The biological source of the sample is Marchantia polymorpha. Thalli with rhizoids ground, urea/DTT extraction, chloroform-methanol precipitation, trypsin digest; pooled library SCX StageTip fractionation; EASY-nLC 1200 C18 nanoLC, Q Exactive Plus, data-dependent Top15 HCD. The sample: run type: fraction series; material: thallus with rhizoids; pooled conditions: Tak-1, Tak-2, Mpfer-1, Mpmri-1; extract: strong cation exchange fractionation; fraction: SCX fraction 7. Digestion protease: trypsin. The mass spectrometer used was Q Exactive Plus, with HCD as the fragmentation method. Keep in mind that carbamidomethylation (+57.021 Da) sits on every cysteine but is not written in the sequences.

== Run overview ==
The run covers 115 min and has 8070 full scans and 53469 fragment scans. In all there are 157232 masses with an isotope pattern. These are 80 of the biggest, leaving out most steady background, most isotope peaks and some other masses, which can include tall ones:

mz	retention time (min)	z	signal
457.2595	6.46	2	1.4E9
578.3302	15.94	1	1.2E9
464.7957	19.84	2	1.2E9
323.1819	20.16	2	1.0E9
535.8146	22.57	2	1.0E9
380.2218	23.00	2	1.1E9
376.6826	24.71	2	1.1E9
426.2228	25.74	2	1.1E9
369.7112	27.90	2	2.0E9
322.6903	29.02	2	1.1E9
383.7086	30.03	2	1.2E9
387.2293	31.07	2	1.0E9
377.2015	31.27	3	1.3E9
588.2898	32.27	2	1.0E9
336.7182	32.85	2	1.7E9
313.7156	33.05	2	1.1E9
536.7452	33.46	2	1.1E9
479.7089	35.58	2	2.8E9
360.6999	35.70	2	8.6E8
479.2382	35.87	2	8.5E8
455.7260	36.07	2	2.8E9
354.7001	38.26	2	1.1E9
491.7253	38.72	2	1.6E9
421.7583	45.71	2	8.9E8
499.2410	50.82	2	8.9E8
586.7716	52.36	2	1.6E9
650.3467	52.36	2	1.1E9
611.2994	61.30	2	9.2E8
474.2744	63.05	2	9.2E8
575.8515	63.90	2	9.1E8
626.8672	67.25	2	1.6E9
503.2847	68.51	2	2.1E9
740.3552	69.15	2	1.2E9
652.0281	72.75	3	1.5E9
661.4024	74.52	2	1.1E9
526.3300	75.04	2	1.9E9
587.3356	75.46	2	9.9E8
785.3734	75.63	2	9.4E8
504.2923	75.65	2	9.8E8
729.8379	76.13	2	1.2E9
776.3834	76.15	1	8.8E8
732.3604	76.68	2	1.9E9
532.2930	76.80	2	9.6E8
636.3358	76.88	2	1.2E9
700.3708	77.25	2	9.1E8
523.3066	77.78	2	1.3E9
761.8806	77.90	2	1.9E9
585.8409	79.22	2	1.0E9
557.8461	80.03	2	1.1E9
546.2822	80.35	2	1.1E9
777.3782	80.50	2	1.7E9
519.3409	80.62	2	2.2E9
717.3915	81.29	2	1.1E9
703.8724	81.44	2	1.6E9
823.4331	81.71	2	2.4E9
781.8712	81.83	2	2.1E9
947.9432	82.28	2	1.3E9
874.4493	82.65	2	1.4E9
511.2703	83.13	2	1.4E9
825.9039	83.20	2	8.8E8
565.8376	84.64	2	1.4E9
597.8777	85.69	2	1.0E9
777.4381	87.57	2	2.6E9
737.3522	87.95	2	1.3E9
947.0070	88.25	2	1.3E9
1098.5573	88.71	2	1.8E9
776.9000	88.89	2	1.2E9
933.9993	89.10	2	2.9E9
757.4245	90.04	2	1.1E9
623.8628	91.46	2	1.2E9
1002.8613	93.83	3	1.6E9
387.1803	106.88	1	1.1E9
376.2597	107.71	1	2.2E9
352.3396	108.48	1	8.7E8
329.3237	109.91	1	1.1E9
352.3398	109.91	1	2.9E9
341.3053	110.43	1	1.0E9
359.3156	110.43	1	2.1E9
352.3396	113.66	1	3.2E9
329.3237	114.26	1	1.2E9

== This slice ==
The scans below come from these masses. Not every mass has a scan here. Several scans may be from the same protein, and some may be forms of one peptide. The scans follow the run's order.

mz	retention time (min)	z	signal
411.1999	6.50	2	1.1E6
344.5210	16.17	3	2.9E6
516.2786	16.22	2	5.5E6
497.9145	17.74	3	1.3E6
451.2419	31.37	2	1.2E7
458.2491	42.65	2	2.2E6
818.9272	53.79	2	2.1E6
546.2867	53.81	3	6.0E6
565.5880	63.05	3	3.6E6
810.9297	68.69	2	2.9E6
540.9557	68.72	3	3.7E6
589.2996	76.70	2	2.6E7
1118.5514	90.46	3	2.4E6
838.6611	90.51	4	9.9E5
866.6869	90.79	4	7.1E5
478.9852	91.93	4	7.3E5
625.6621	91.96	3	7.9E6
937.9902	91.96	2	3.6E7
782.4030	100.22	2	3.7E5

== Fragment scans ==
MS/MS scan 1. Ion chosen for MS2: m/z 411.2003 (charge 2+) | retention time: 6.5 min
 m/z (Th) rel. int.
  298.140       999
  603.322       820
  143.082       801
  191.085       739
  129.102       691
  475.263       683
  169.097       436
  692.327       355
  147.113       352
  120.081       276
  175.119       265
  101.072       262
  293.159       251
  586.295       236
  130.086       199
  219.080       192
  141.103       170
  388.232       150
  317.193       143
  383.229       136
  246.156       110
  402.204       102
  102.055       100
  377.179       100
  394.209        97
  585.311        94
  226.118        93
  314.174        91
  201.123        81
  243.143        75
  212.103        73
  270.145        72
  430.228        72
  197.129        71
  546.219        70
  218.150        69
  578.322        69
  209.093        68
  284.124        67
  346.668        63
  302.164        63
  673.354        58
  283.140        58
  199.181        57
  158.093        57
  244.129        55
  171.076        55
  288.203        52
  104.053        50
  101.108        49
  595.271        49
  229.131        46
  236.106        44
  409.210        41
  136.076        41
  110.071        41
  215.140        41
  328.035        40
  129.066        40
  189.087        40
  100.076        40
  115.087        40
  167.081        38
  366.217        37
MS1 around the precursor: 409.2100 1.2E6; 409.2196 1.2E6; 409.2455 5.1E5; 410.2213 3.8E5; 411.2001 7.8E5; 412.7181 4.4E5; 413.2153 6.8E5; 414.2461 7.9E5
Explained peaks: 175.119 [y1]; 246.156 [y2]; 317.193 [y3]; 388.232 [y4]; 475.263 [y5]; 603.322 [y6]; 302.164 [y6(2+)]; 219.080 [b2]; 158.093 [y1-17]; 229.131 [y2-17]; 585.311 [y6-18]; 586.295 [y6-17]; 293.159 [y6-18(2+)]; 191.085 [a2]; 101.072 [imm(Q)]; 104.053 [imm(M)]
Suggested sequence: SMQSAAAR 99%
Protein: phosphoglucomutase (alpha-D-glucose-1,6-bisphosphate-dependent) (Mp_4g11210, A0AAF6B8Q8)

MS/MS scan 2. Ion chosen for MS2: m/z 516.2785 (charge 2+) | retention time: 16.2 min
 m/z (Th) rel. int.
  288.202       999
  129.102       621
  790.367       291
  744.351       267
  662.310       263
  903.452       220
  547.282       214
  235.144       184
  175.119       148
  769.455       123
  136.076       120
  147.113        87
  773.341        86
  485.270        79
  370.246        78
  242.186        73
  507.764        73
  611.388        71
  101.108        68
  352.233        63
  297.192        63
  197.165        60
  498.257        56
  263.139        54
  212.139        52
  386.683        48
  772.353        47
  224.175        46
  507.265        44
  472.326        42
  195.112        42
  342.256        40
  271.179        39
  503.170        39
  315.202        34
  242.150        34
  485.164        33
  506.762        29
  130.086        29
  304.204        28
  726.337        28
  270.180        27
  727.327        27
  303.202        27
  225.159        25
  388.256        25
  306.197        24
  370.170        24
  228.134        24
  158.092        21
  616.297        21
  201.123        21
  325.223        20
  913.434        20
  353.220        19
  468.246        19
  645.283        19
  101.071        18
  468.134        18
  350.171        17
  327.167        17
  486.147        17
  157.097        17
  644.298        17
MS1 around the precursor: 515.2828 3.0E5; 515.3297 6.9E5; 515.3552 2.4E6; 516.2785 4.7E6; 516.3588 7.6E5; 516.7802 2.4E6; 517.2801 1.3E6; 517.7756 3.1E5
Explained peaks: 175.119 [y1]; 288.202 [y2]; 547.282 [y5]; 662.310 [y6]; 790.367 [y7]; 903.452 [y8]; 242.186 [b2]; 370.246 [b3]; 485.270 [b4]; 744.351 [b7]; 158.092 [y1-17]; 271.179 [y2-17]; 644.298 [y6-18]; 645.283 [y6-17]; 772.353 [y7-18]; 773.341 [y7-17]; 386.683 [y7-18(2+)]; 224.175 [b2-18]; 225.159 [b2-17]; 352.233 [b3-18]; 353.220 [b3-17]; 468.246 [b4-17]; 263.139 [b5-17(2+)]; 726.337 [b7-18]; 727.327 [b7-17]; 101.108 [a1]; 507.764 [precursor-17(2+)]; 242.150 [LQ internal]; 101.071 [imm(Q)]
Suggested sequence: KLQN[+0.9840]GSDIR 99%
Protein: phosphoglucomutase (alpha-D-glucose-1,6-bisphosphate-dependent) (Mp_4g11210, A0AAF6B8Q8)

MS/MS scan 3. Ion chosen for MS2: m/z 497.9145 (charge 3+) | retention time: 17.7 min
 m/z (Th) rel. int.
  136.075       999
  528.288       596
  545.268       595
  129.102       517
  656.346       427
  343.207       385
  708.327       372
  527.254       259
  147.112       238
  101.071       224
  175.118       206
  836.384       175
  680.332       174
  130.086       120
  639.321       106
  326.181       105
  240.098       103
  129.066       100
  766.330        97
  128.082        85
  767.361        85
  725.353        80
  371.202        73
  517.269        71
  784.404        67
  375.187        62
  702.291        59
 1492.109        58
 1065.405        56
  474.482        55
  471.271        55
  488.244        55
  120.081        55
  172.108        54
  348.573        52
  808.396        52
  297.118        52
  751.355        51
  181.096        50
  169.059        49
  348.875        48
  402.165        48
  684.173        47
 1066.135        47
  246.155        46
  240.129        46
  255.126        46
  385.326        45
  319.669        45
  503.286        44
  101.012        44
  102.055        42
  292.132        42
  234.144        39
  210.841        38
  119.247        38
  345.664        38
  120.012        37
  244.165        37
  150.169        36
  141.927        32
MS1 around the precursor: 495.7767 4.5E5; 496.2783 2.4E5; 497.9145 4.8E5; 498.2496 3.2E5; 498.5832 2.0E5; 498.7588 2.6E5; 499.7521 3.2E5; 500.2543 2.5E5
Explained peaks: 175.118 [y1]; 246.155 [y2]; 343.207 [y3]; 172.108 [y3(2+)]; 471.271 [y4]; 528.288 [y5]; 656.346 [y6]; 784.404 [y7]; 371.202 [b3]; 545.268 [b5]; 708.327 [b6]; 836.384 [b7]; 326.181 [y3-17]; 639.321 [y6-17]; 527.254 [b5-18]; 345.664 [b6-18(2+)]; 517.269 [a5]; 680.332 [a6]; 808.396 [a7]; 101.071 [imm(Q)]; 136.075 [imm(Y)]
Suggested sequence: RVDSSYQQGQPAR 99%
Protein: peptidylprolyl isomerase (AXG93_3678s1060, A0A176W7Y0)

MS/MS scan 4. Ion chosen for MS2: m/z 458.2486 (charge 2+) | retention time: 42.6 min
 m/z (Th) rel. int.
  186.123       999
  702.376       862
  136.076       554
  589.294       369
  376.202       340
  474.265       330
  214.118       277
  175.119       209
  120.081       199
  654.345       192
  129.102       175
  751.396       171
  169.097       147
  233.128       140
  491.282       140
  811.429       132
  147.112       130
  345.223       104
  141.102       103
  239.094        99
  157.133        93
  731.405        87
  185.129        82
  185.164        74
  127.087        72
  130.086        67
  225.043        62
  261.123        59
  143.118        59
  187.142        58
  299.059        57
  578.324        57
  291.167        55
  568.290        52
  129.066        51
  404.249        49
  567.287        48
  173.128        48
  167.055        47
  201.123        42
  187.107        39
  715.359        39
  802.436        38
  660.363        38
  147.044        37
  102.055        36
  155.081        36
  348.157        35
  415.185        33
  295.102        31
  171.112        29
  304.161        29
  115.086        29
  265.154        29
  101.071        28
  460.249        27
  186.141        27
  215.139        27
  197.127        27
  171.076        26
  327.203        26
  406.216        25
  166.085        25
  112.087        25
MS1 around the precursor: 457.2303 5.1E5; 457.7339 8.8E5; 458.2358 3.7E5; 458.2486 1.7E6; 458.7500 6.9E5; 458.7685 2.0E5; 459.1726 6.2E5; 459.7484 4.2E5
Explained peaks: 175.119 [y1]; 345.223 [y3]; 474.265 [y4]; 589.294 [y5]; 702.376 [y6]; 214.118 [b2]; 327.203 [b3]; 186.123 [a2]; 143.118 [GI-28 internal]; 171.112 [GI internal]; 102.055 [imm(E)]; 112.087 [imm(R-17)]
Suggested sequence: NVIDEGIR 99%
Protein: phosphoglucomutase (alpha-D-glucose-1,6-bisphosphate-dependent) (Mp_4g11210, A0AAF6B8Q8)
Further peaks fit a co-eluting peptide: YPYSLGSK, charge 2, m/z 457.73; its peaks: 147.112 [y1]; 261.123 [b2]; 291.167 [y3]; 404.249 [y4]; 491.282 [y5]; 654.345 [y6]; 751.396 [y7]

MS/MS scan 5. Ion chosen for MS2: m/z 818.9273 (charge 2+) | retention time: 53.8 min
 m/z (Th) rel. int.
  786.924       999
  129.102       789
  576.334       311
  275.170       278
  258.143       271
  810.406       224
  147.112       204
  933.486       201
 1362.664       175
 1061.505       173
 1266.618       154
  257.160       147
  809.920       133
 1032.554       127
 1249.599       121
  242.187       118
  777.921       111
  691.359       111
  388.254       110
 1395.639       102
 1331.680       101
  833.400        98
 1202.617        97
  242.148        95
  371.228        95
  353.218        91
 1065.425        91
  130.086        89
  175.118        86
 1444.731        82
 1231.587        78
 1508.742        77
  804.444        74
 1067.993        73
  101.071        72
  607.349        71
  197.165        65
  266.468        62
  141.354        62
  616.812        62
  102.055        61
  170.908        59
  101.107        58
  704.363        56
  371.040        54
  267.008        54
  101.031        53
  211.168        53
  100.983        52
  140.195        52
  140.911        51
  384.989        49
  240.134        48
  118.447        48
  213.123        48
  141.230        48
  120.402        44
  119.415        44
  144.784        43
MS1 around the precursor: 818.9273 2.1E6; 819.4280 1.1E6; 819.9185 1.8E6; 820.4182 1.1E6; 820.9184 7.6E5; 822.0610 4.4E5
Explained peaks: 147.112 [y1]; 275.170 [y2]; 388.254 [y3]; 576.334 [y5]; 691.359 [y6]; 804.444 [y7]; 933.486 [y8]; 1032.554 [y9]; 1266.618 [y11]; 1508.742 [y13]; 242.187 [b2]; 371.228 [b3]; 704.363 [b6]; 833.400 [b7]; 1061.505 [b9]; 1249.599 [b11]; 1362.664 [b12]; 129.102 [y1-18]; 130.086 [y1-17]; 257.160 [y2-18]; 258.143 [y2-17]; 1202.617 [y11-64]; 353.218 [b3-18]; 1231.587 [b11-18]; 101.107 [a1]; 786.924 [precursor-64(2+)]; 809.920 [precursor-18(2+)]; 810.406 [precursor-17(2+)]; 242.148 [LQ internal]; 101.071 [imm(Q)]; 102.055 [imm(E)]
Suggested sequence: KLESM[+15.9949]VELDSTLQK 99%
Protein: phosphoglucomutase (alpha-D-glucose-1,6-bisphosphate-dependent) (Mp_4g11210, A0AAF6B8Q8)

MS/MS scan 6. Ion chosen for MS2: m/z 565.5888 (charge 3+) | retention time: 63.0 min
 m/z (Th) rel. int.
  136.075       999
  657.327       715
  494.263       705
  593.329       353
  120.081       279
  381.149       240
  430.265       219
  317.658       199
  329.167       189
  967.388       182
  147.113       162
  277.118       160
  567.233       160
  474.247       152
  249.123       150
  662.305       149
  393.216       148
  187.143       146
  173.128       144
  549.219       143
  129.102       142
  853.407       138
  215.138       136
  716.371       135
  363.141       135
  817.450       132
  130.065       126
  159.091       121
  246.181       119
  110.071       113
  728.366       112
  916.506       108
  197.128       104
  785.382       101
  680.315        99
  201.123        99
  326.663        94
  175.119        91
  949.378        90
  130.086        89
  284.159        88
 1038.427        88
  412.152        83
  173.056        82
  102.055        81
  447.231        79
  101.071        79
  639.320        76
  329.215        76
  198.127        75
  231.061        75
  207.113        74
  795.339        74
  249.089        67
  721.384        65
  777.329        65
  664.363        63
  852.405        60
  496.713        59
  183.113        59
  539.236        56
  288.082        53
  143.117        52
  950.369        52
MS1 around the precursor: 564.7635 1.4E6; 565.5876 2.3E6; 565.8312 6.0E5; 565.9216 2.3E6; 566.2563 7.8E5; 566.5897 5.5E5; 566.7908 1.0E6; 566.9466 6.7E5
Explained peaks: 147.113 [y1]; 246.181 [y2]; 393.216 [y3]; 494.263 [y4]; 657.327 [y5]; 329.167 [y5(2+)]; 728.366 [y6]; 785.382 [y7]; 381.149 [b3]; 567.233 [b4]; 680.315 [b5]; 795.339 [b6]; 967.388 [b8]; 1038.427 [b9]; 129.102 [y1-18]; 130.086 [y1-17]; 329.215 [y3-64]; 430.265 [y4-64]; 593.329 [y5-64]; 639.320 [y5-18]; 664.363 [y6-64]; 721.384 [y7-64]; 363.141 [b3-18]; 549.219 [b4-18]; 662.305 [b5-18]; 777.329 [b6-18]; 949.378 [b8-18]; 950.369 [b8-17]; 102.055 [a1]; 539.236 [a4]; 173.056 [DG internal]; 231.061 [DD internal]; 249.089 [TM[+15.9949] internal]; 288.082 [DDG internal]; 412.152 [YTM[+15.9949] internal]; 110.071 [imm(H)]; 136.075 [imm(Y)]; 159.091 [imm(W)]
Suggested sequence: ENHWLDDGAYTM[+15.9949]VK 99%
Protein: phosphoglucomutase (alpha-D-glucose-1,6-bisphosphate-dependent) (Mp_4g11210, A0AAF6B8Q8)

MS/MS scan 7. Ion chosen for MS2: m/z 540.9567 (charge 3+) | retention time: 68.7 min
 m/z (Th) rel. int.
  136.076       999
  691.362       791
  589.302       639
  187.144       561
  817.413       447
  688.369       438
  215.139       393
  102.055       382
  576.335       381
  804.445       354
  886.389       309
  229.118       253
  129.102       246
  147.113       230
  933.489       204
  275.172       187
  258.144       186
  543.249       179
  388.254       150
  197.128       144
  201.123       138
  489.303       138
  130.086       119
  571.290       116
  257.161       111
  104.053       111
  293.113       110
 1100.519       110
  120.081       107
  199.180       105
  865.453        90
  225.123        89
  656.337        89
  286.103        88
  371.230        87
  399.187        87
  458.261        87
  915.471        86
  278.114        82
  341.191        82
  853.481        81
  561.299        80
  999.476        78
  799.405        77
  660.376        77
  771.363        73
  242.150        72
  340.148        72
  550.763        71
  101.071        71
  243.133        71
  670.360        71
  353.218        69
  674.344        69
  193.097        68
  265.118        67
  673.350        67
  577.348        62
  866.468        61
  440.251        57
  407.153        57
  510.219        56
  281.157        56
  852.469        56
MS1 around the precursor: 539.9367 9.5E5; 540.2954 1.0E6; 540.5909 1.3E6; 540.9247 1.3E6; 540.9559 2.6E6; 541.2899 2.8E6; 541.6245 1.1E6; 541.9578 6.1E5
Against scan 5, this peptide measures about 15.99 Da lighter. Shared peaks include that scan's b3, y1, y2, y3, y5, y6, y7 and y8. Shifted by that mass: that scan's b6 to 688.369, b7 to 817.413.
Explained peaks: 147.113 [y1]; 275.172 [y2]; 388.254 [y3]; 489.303 [y4]; 576.335 [y5]; 691.362 [y6]; 804.445 [y7]; 933.489 [y8]; 371.230 [b3]; 458.261 [b4]; 589.302 [b5]; 688.369 [b6]; 817.413 [b7]; 129.102 [y1-18]; 130.086 [y1-17]; 257.161 [y2-18]; 258.144 [y2-17]; 673.350 [y6-18]; 915.471 [y8-18]; 353.218 [b3-18]; 440.251 [b4-18]; 571.290 [b5-18]; 670.360 [b6-18]; 799.405 [b7-18]; 660.376 [a6]; 187.144 [TL-28 internal]; 197.128 [TL-18 internal]; 201.123 [VE-28 internal]; 215.139 [TL internal]; 225.123 [LE-18 internal]; 229.118 [VE internal]; 242.150 [LQ internal]; 243.133 [LE internal]; 101.071 [imm(Q)]; 102.055 [imm(E)]; 104.053 [imm(M)]
Suggested sequence: KLESMVELDSTLQK 99%
Protein: phosphoglucomutase (alpha-D-glucose-1,6-bisphosphate-dependent) (Mp_4g11210, A0AAF6B8Q8)
Further peaks fit a co-eluting peptide: GGYEITIDDISDGHK, charge 3, m/z 540.59; its peaks: 278.114 [b3]; 341.191 [y3]; 407.153 [b4]; 543.249 [y5]; 656.337 [y6]; 771.363 [y7]; 886.389 [y8]; 999.476 [y9]; 1100.519 [y10]

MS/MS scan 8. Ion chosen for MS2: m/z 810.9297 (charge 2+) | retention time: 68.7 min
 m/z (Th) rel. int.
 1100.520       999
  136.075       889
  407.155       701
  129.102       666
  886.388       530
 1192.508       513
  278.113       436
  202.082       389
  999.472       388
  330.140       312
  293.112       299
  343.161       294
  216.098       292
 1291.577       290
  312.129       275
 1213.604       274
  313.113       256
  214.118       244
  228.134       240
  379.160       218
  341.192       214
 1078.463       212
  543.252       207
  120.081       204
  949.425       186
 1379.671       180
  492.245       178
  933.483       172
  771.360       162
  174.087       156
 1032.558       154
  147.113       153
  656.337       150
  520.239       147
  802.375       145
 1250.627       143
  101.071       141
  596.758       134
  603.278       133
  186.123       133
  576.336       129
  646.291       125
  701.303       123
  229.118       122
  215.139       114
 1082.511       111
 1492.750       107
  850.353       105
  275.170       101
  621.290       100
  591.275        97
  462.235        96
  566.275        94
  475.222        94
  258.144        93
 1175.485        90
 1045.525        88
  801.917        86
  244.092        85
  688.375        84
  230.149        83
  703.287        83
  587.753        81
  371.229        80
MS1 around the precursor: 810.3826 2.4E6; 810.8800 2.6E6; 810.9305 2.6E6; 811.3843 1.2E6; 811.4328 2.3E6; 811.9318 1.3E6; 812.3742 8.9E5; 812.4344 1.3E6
The same neutral mass as scan 7, at another charge and at about the same time. Recurring here: scan 7's b3, b6, y1, y2, y5 and y8.
Explained peaks: 147.113 [y1]; 275.170 [y2]; 576.336 [y5]; 933.483 [y8]; 1032.558 [y9]; 1250.627 [y11]; 1379.671 [y12]; 1492.750 [y13]; 371.229 [b3]; 688.375 [b6]; 1045.525 [b9]; 129.102 [y1-18]; 258.144 [y2-17]; 801.917 [precursor-18(2+)]; 101.071 [imm(Q)]
Suggested sequence: KLESMVELDSTLQK 90%
Protein: phosphoglucomutase (alpha-D-glucose-1,6-bisphosphate-dependent) (Mp_4g11210, A0AAF6B8Q8)

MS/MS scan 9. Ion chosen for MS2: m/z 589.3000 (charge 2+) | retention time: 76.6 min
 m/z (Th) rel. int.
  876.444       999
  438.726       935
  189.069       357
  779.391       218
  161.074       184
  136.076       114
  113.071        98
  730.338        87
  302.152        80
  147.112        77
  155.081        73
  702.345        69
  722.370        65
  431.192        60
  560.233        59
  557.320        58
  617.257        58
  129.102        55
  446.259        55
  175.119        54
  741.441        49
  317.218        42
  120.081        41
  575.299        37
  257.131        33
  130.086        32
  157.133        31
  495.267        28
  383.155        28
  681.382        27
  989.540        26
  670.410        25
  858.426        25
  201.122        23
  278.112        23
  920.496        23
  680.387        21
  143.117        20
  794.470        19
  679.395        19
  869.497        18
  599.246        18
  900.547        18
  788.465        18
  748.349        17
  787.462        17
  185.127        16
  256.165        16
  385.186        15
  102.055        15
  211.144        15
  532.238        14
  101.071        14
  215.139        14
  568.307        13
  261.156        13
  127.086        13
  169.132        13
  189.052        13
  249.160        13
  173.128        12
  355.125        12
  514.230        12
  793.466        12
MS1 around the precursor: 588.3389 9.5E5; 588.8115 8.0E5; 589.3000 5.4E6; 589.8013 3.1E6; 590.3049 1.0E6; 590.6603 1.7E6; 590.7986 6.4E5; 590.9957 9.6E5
Explained peaks: 147.112 [y1]; 317.218 [y3]; 446.259 [y4]; 575.299 [y5]; 722.370 [y6]; 779.391 [y7]; 876.444 [y8]; 438.726 [y8(2+)]; 495.267 [y9(2+)]; 189.069 [b2]; 302.152 [b3]; 129.102 [y1-18]; 130.086 [y1-17]; 858.426 [y8-18]; 161.074 [a2]; 127.086 [PG-28 internal]; 155.081 [PG internal]; 211.144 [IP internal]; 431.192 [PGFE internal]; 560.233 [PGFEE internal]; 617.257 [PGFEEG internal]; 102.055 [imm(E)]; 120.081 [imm(F)]
Suggested sequence: GMIPGFEEGIK 99%
Protein: peptidylprolyl isomerase (AXG93_3678s1060, A0A176W7Y0)

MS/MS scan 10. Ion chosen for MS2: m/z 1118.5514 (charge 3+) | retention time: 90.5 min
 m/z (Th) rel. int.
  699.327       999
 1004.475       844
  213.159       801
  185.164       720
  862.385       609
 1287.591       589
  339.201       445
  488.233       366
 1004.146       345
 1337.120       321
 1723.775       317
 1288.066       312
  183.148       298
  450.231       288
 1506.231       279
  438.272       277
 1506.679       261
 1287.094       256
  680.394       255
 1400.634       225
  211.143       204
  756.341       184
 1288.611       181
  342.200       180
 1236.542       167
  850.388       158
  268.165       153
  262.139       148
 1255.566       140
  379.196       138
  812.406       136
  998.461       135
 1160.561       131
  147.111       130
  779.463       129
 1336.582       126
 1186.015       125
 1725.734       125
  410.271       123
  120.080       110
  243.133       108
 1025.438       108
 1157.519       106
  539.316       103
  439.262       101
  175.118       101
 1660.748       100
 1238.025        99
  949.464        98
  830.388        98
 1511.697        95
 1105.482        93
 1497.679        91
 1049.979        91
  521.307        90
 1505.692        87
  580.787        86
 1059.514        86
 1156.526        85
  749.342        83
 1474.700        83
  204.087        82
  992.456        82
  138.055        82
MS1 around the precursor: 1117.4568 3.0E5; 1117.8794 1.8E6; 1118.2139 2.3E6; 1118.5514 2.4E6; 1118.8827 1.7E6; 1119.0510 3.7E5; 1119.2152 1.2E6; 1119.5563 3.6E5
Explained peaks: 147.111 [y1]; 262.139 [y2]; 488.233 [y4]; 699.327 [y6]; 812.406 [y7]; 949.464 [y8]; 1160.561 [y10]; 580.787 [y10(2+)]; 1511.697 [y13]; 756.341 [y13(2+)]; 1723.775 [y15]; 862.385 [y15(2+)]; 1049.979 [y18(2+)]; 1157.519 [y20(2+)]; 1186.015 [y21(2+)]; 1236.542 [y22(2+)]; 1287.094 [y23(2+)]; 1400.634 [y26(2+)]; 1505.692 [y28(2+)]; 1004.146 [y28(3+)]; 213.159 [b2]; 342.200 [b3]; 439.262 [b4]; 680.394 [b7]; 779.463 [b8]; 830.388 [y15-64(2+)]; 1105.482 [y19-17(2+)]; 185.164 [a2]; 183.148 [PL-28 internal]; 211.143 [PL internal]; 243.133 [LE internal]; 268.165 [PLG internal]; 339.201 [PLGA internal]; 438.272 [PLGAV internal]; 539.316 [PLGAVT internal]; 120.080 [imm(F)]; 1004.475 [y28(3+) M+1]; 1287.591 [y23(2+) M+1]
Suggested sequence: VLEPLGAVTTGSQFLDPDGM[+15.9949]FPNHIPNPEDK via the M+2 peak 99%
Protein: phosphoglucomutase (alpha-D-glucose-1,6-bisphosphate-dependent) (Mp_4g11210, A0AAF6B8Q8)

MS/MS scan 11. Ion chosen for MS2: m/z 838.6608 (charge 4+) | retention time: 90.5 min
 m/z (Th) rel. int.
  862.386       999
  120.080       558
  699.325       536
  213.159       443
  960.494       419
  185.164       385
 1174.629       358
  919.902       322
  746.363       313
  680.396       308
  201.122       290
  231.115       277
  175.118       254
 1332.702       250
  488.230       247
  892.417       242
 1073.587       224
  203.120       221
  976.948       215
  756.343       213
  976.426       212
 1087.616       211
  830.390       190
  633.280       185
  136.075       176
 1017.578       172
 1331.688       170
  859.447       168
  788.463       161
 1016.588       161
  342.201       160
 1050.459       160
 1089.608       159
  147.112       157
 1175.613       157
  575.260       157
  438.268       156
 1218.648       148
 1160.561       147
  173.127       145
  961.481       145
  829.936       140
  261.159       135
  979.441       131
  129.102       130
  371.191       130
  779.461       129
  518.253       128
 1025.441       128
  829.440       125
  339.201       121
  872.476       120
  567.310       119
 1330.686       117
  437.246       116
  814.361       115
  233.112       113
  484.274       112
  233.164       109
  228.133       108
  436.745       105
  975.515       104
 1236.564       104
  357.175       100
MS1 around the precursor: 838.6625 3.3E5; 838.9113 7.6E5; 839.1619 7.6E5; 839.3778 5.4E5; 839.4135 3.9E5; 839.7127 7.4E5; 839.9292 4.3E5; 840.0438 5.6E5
Explained peaks: 147.112 [y1]; 488.230 [y4]; 699.325 [y6]; 1160.561 [y10]; 756.343 [y13(2+)]; 862.386 [y15(2+)]; 575.260 [y15(3+)]; 919.902 [y16(2+)]; 1236.564 [y22(2+)]; 213.159 [b2]; 342.201 [b3]; 680.396 [b7]; 779.461 [b8]; 129.102 [y1-18]; 830.390 [y15-64(2+)]; 185.164 [a2]; 228.133 [GAV internal]; 339.201 [PLGA internal]; 438.268 [PLGAV internal]; 120.080 [imm(F)]
Suggested sequence: VLEPLGAVTTGSQFLDPDGM[+15.9949]FPNHIPNPEDK 90%
Protein: phosphoglucomutase (alpha-D-glucose-1,6-bisphosphate-dependent) (Mp_4g11210, A0AAF6B8Q8)

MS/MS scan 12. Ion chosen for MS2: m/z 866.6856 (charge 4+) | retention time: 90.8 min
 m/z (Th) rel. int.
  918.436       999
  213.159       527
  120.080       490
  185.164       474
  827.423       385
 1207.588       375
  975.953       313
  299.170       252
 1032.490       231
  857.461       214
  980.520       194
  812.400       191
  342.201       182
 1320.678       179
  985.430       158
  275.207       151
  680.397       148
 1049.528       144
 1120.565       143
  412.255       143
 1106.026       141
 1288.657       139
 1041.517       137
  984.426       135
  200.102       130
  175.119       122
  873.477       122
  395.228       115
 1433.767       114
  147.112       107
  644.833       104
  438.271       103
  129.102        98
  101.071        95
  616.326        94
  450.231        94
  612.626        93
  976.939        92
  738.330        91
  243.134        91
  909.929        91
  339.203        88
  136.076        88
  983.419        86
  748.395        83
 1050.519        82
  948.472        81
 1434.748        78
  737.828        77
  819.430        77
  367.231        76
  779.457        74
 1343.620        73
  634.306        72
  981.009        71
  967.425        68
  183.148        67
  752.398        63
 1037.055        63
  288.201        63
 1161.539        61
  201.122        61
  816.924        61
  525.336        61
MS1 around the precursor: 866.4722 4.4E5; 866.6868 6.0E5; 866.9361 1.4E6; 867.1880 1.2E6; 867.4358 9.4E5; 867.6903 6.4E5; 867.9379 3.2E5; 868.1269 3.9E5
Relative to scan 11, this peptide measures about 112.10 Da heavier. The peaks in common include that scan's b2, b3, b7, b8 and y1. Shifted by that mass, divided by the ion's charge: that scan's y13(2+) to 812.400 (y14(2+) here), y15(2+) to 918.436 (y16(2+) here), y15(3+) to 612.626 (y16(3+) here), y16(2+) to 975.953 (y17(2+) here).
Explained peaks: 147.112 [y1]; 275.207 [y2]; 616.326 [y5]; 827.423 [y7]; 1288.657 [y11]; 644.833 [y11(2+)]; 812.400 [y14(2+)]; 918.436 [y16(2+)]; 612.626 [y16(3+)]; 975.953 [y17(2+)]; 1032.490 [y18(2+)]; 1106.026 [y19(2+)]; 1041.517 [y29(3+)]; 213.159 [b2]; 342.201 [b3]; 680.397 [b7]; 779.457 [b8]; 129.102 [y1-18]; 909.929 [y16-17(2+)]; 967.425 [y17-17(2+)]; 1161.539 [y20-17(2+)]; 185.164 [a2]; 201.122 [VT internal]; 243.134 [LE internal]; 339.203 [PLGA internal]; 438.271 [PLGAV internal]; 101.071 [imm(Q)]; 120.080 [imm(F)]
Suggested sequence: VLEPLGAVTTGSQFLDPDGMFPNHIPNPEDKK 90%
Protein: phosphoglucomutase (alpha-D-glucose-1,6-bisphosphate-dependent) (Mp_4g11210, A0AAF6B8Q8)

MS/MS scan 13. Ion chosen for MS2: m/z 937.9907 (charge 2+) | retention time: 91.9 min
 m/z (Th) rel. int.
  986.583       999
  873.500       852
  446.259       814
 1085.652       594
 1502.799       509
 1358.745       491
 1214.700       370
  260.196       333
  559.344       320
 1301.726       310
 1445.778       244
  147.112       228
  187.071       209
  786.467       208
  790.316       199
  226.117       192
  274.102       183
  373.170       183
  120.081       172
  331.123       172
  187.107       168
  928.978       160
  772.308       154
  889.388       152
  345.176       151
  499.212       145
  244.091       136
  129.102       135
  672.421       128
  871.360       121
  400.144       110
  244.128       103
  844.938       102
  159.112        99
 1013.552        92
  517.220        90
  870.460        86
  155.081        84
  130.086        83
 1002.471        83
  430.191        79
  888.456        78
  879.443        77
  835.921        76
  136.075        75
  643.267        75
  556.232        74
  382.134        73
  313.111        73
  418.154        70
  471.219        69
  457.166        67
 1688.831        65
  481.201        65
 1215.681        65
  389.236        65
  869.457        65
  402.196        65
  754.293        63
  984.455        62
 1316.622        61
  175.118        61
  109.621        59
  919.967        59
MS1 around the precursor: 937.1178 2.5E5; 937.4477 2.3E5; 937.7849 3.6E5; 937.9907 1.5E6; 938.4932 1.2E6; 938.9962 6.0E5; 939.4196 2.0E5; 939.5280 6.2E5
Explained peaks: 147.112 [y1]; 260.196 [y2]; 389.236 [y3]; 446.259 [y4]; 559.344 [y5]; 672.421 [y6]; 786.467 [y7]; 873.500 [y8]; 986.583 [y9]; 1085.652 [y10]; 1214.700 [y11]; 1301.726 [y12]; 1358.745 [y13]; 1445.778 [y14]; 1502.799 [y15]; 844.938 [y17(2+)]; 888.456 [y18(2+)]; 187.107 [b2]; 244.128 [b3]; 373.170 [b4]; 430.191 [b5]; 517.220 [b6]; 790.316 [b9]; 889.388 [b10]; 1002.471 [b11]; 1316.622 [b14]; 129.102 [y1-18]; 130.086 [y1-17]; 879.443 [y18-18(2+)]; 226.117 [b3-18]; 499.212 [b6-18]; 556.232 [b7-18]; 643.267 [b8-18]; 772.308 [b9-18]; 984.455 [b11-18]; 159.112 [a2]; 345.176 [a4]; 402.196 [a5]; 928.978 [precursor-18(2+)]; 187.071 [GE internal]; 244.091 [GEG internal]; 274.102 [SGE internal]; 331.123 [SGEG internal]
Suggested sequence: VSGEGSGSEVLSNLIGELK 99%
Protein: phosphoglucomutase (alpha-D-glucose-1,6-bisphosphate-dependent) (Mp_4g11210, A0AAF6B8Q8)

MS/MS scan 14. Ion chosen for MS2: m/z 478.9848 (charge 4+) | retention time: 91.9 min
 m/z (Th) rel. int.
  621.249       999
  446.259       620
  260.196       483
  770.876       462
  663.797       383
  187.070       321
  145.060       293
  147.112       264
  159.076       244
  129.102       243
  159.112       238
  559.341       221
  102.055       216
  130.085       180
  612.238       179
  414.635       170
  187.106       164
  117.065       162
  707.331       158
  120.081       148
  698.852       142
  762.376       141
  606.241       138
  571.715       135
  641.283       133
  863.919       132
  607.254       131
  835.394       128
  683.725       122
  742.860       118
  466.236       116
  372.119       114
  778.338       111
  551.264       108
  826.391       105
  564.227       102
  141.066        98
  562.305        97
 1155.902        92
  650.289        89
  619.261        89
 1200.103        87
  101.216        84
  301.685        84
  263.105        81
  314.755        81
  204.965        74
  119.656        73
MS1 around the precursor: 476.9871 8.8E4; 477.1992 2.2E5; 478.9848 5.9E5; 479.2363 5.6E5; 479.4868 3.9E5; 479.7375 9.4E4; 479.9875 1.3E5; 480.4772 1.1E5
Explained peaks: 147.112 [y1]; 260.196 [y2]; 446.259 [y4]; 559.341 [y5]; 698.852 [y13(2+)]; 770.876 [y15(2+)]; 835.394 [y16(2+)]; 863.919 [y17(2+)]; 187.106 [b2]; 129.102 [y1-18]; 130.085 [y1-17]; 826.391 [y16-18(2+)]; 159.112 [a2]; 102.055 [imm(E)]
Suggested sequence: VSGEGSGSEVLSNLIGELK + a calcium ion in place of two protons (+37.947 Da) (site open) 40%
Protein: phosphoglucomutase (alpha-D-glucose-1,6-bisphosphate-dependent) (Mp_4g11210, A0AAF6B8Q8), if the peptide is right

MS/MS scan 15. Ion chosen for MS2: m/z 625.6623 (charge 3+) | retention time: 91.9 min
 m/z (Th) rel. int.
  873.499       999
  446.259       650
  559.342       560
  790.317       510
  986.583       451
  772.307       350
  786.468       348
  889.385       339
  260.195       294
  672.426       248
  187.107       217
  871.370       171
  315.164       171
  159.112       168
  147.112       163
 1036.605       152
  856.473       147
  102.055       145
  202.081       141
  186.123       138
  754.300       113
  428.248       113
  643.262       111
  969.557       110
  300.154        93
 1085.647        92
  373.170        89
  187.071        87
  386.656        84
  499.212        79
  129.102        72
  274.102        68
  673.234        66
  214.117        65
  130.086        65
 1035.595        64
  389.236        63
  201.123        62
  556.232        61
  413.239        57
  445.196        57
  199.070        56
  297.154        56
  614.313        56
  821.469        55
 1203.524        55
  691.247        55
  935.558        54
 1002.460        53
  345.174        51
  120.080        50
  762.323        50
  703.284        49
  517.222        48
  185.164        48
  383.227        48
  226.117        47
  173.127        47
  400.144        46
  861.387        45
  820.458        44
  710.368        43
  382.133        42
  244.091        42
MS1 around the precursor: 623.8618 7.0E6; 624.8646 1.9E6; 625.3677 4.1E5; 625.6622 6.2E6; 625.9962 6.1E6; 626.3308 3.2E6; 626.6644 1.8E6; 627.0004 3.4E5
Same neutral mass as scan 13, at another charge and at about the same time. The peaks in common include that scan's y3, y4, y5, y6, y7, y8, y9 and y10.
Explained peaks: 147.112 [y1]; 260.195 [y2]; 389.236 [y3]; 446.259 [y4]; 559.342 [y5]; 672.426 [y6]; 786.468 [y7]; 873.499 [y8]; 986.583 [y9]; 1085.647 [y10]; 187.107 [b2]; 373.170 [b4]; 517.222 [b6]; 790.317 [b9]; 889.385 [b10]; 1002.460 [b11]; 129.102 [y1-18]; 130.086 [y1-17]; 428.248 [y4-18]; 856.473 [y8-17]; 969.557 [y9-17]; 226.117 [b3-18]; 499.212 [b6-18]; 556.232 [b7-18]; 643.262 [b8-18]; 772.307 [b9-18]; 871.370 [b10-18]; 159.112 [a2]; 345.174 [a4]; 762.323 [a9]; 861.387 [a10]; 173.127 [LS-28 internal]; 187.071 [GE internal]; 201.123 [LS internal]; 202.081 [SN internal]; 244.091 [GEG internal]; 274.102 [SGE internal]; 297.154 [LSN-18 internal]; 300.154 [IGE internal]; 315.164 [LSN internal]; 413.239 [LIGE internal]; 102.055 [imm(E)]
Suggested sequence: VSGEGSGSEVLSNLIGELK 99%
Protein: phosphoglucomutase (alpha-D-glucose-1,6-bisphosphate-dependent) (Mp_4g11210, A0AAF6B8Q8)

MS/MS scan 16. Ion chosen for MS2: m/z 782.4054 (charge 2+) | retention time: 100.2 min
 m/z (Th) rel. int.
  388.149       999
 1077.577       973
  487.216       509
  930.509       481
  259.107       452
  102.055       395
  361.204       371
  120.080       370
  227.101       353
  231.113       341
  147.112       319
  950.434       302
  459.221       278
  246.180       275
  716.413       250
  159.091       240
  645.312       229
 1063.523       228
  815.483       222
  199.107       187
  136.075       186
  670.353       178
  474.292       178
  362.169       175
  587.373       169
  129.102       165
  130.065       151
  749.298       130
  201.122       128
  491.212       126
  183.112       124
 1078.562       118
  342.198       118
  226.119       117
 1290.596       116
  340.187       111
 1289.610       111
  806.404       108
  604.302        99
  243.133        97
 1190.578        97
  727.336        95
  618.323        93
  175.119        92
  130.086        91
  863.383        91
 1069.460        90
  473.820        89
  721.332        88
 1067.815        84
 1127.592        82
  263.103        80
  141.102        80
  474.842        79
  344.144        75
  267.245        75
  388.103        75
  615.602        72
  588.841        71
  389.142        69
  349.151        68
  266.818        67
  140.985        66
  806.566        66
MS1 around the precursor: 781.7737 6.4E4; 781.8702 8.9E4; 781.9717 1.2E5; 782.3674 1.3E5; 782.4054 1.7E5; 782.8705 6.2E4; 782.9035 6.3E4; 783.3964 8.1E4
Explained peaks: 147.112 [y1]; 246.180 [y2]; 361.204 [y3]; 474.292 [y4]; 587.373 [y5]; 716.413 [y6]; 815.483 [y7]; 930.509 [y8]; 1077.577 [y9]; 259.107 [b2]; 388.149 [b3]; 487.216 [b4]; 129.102 [y1-18]; 130.086 [y1-17]; 231.113 [a2]; 459.221 [a4]; 243.133 [EL internal]; 263.103 [FD internal]; 342.198 [VEL internal]; 344.144 [DVE internal]; 362.169 [VFD internal]; 491.212 [EVFD internal]; 102.055 [imm(E)]; 120.080 [imm(F)]
Suggested sequence: [-17.0265]-QFEVFDVELLDVK 90%
Protein: peptidylprolyl isomerase (AXG93_3678s1060, A0A176W7Y0)

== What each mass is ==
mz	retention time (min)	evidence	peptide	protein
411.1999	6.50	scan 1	SMQSAAAR	phosphoglucomutase (alpha-D-glucose-1,6-bisphosphate-dependent) (A0AAF6B8Q8)
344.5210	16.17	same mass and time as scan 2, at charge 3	KLQN[+0.9840]GSDIR	phosphoglucomutase (alpha-D-glucose-1,6-bisphosphate-dependent) (A0AAF6B8Q8)
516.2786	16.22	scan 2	KLQN[+0.9840]GSDIR	phosphoglucomutase (alpha-D-glucose-1,6-bisphosphate-dependent) (A0AAF6B8Q8)
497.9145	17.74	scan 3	RVDSSYQQGQPAR	peptidylprolyl isomerase (A0A176W7Y0)
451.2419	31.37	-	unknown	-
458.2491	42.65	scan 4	NVIDEGIR	phosphoglucomutase (alpha-D-glucose-1,6-bisphosphate-dependent) (A0AAF6B8Q8)
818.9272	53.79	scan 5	KLESM[+15.9949]VELDSTLQK	phosphoglucomutase (alpha-D-glucose-1,6-bisphosphate-dependent) (A0AAF6B8Q8)
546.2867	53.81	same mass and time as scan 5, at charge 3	KLESM[+15.9949]VELDSTLQK	phosphoglucomutase (alpha-D-glucose-1,6-bisphosphate-dependent) (A0AAF6B8Q8)
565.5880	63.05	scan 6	ENHWLDDGAYTM[+15.9949]VK	phosphoglucomutase (alpha-D-glucose-1,6-bisphosphate-dependent) (A0AAF6B8Q8)
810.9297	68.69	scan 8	KLESMVELDSTLQK	phosphoglucomutase (alpha-D-glucose-1,6-bisphosphate-dependent) (A0AAF6B8Q8)
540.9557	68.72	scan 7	KLESMVELDSTLQK	phosphoglucomutase (alpha-D-glucose-1,6-bisphosphate-dependent) (A0AAF6B8Q8)
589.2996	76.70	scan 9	GMIPGFEEGIK	peptidylprolyl isomerase (A0A176W7Y0)
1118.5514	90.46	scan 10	VLEPLGAVTTGSQFLDPDGM[+15.9949]FPNHIPNPEDK via the M+2 peak	phosphoglucomutase (alpha-D-glucose-1,6-bisphosphate-dependent) (A0AAF6B8Q8)
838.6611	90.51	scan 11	VLEPLGAVTTGSQFLDPDGM[+15.9949]FPNHIPNPEDK	phosphoglucomutase (alpha-D-glucose-1,6-bisphosphate-dependent) (A0AAF6B8Q8)
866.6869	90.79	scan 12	VLEPLGAVTTGSQFLDPDGMFPNHIPNPEDKK	phosphoglucomutase (alpha-D-glucose-1,6-bisphosphate-dependent) (A0AAF6B8Q8)
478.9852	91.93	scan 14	VSGEGSGSEVLSNLIGELK, carrying a calcium ion in place of two protons (+37.947 Da) at an undetermined site (only a guess)	phosphoglucomutase (alpha-D-glucose-1,6-bisphosphate-dependent) (A0AAF6B8Q8), if the peptide is right
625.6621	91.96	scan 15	VSGEGSGSEVLSNLIGELK	phosphoglucomutase (alpha-D-glucose-1,6-bisphosphate-dependent) (A0AAF6B8Q8)
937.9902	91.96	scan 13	VSGEGSGSEVLSNLIGELK	phosphoglucomutase (alpha-D-glucose-1,6-bisphosphate-dependent) (A0AAF6B8Q8)
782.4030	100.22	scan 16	[-17.0265]-QFEVFDVELLDVK	peptidylprolyl isomerase (A0A176W7Y0)

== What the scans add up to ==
- Scans 1, 2, 4, 5, 6, 7, 8, 10, 11, 12, 13 and 15: 8 peptides of phosphoglucomutase (alpha-D-glucose-1,6-bisphosphate-dependent) (Mp_4g11210, A0AAF6B8Q8). These scans cover residues 90-98, 154-161, 307-338, 428-435, 457-470, 480-498 and 532-545 of its 615 residues. Scan 14 may belong here too.
- Scans 3, 9 and 16: 3 peptides of peptidylprolyl isomerase (AXG93_3678s1060, A0A176W7Y0). These scans cover residues 194-206, 213-223 and 253-265 of its 281 residues.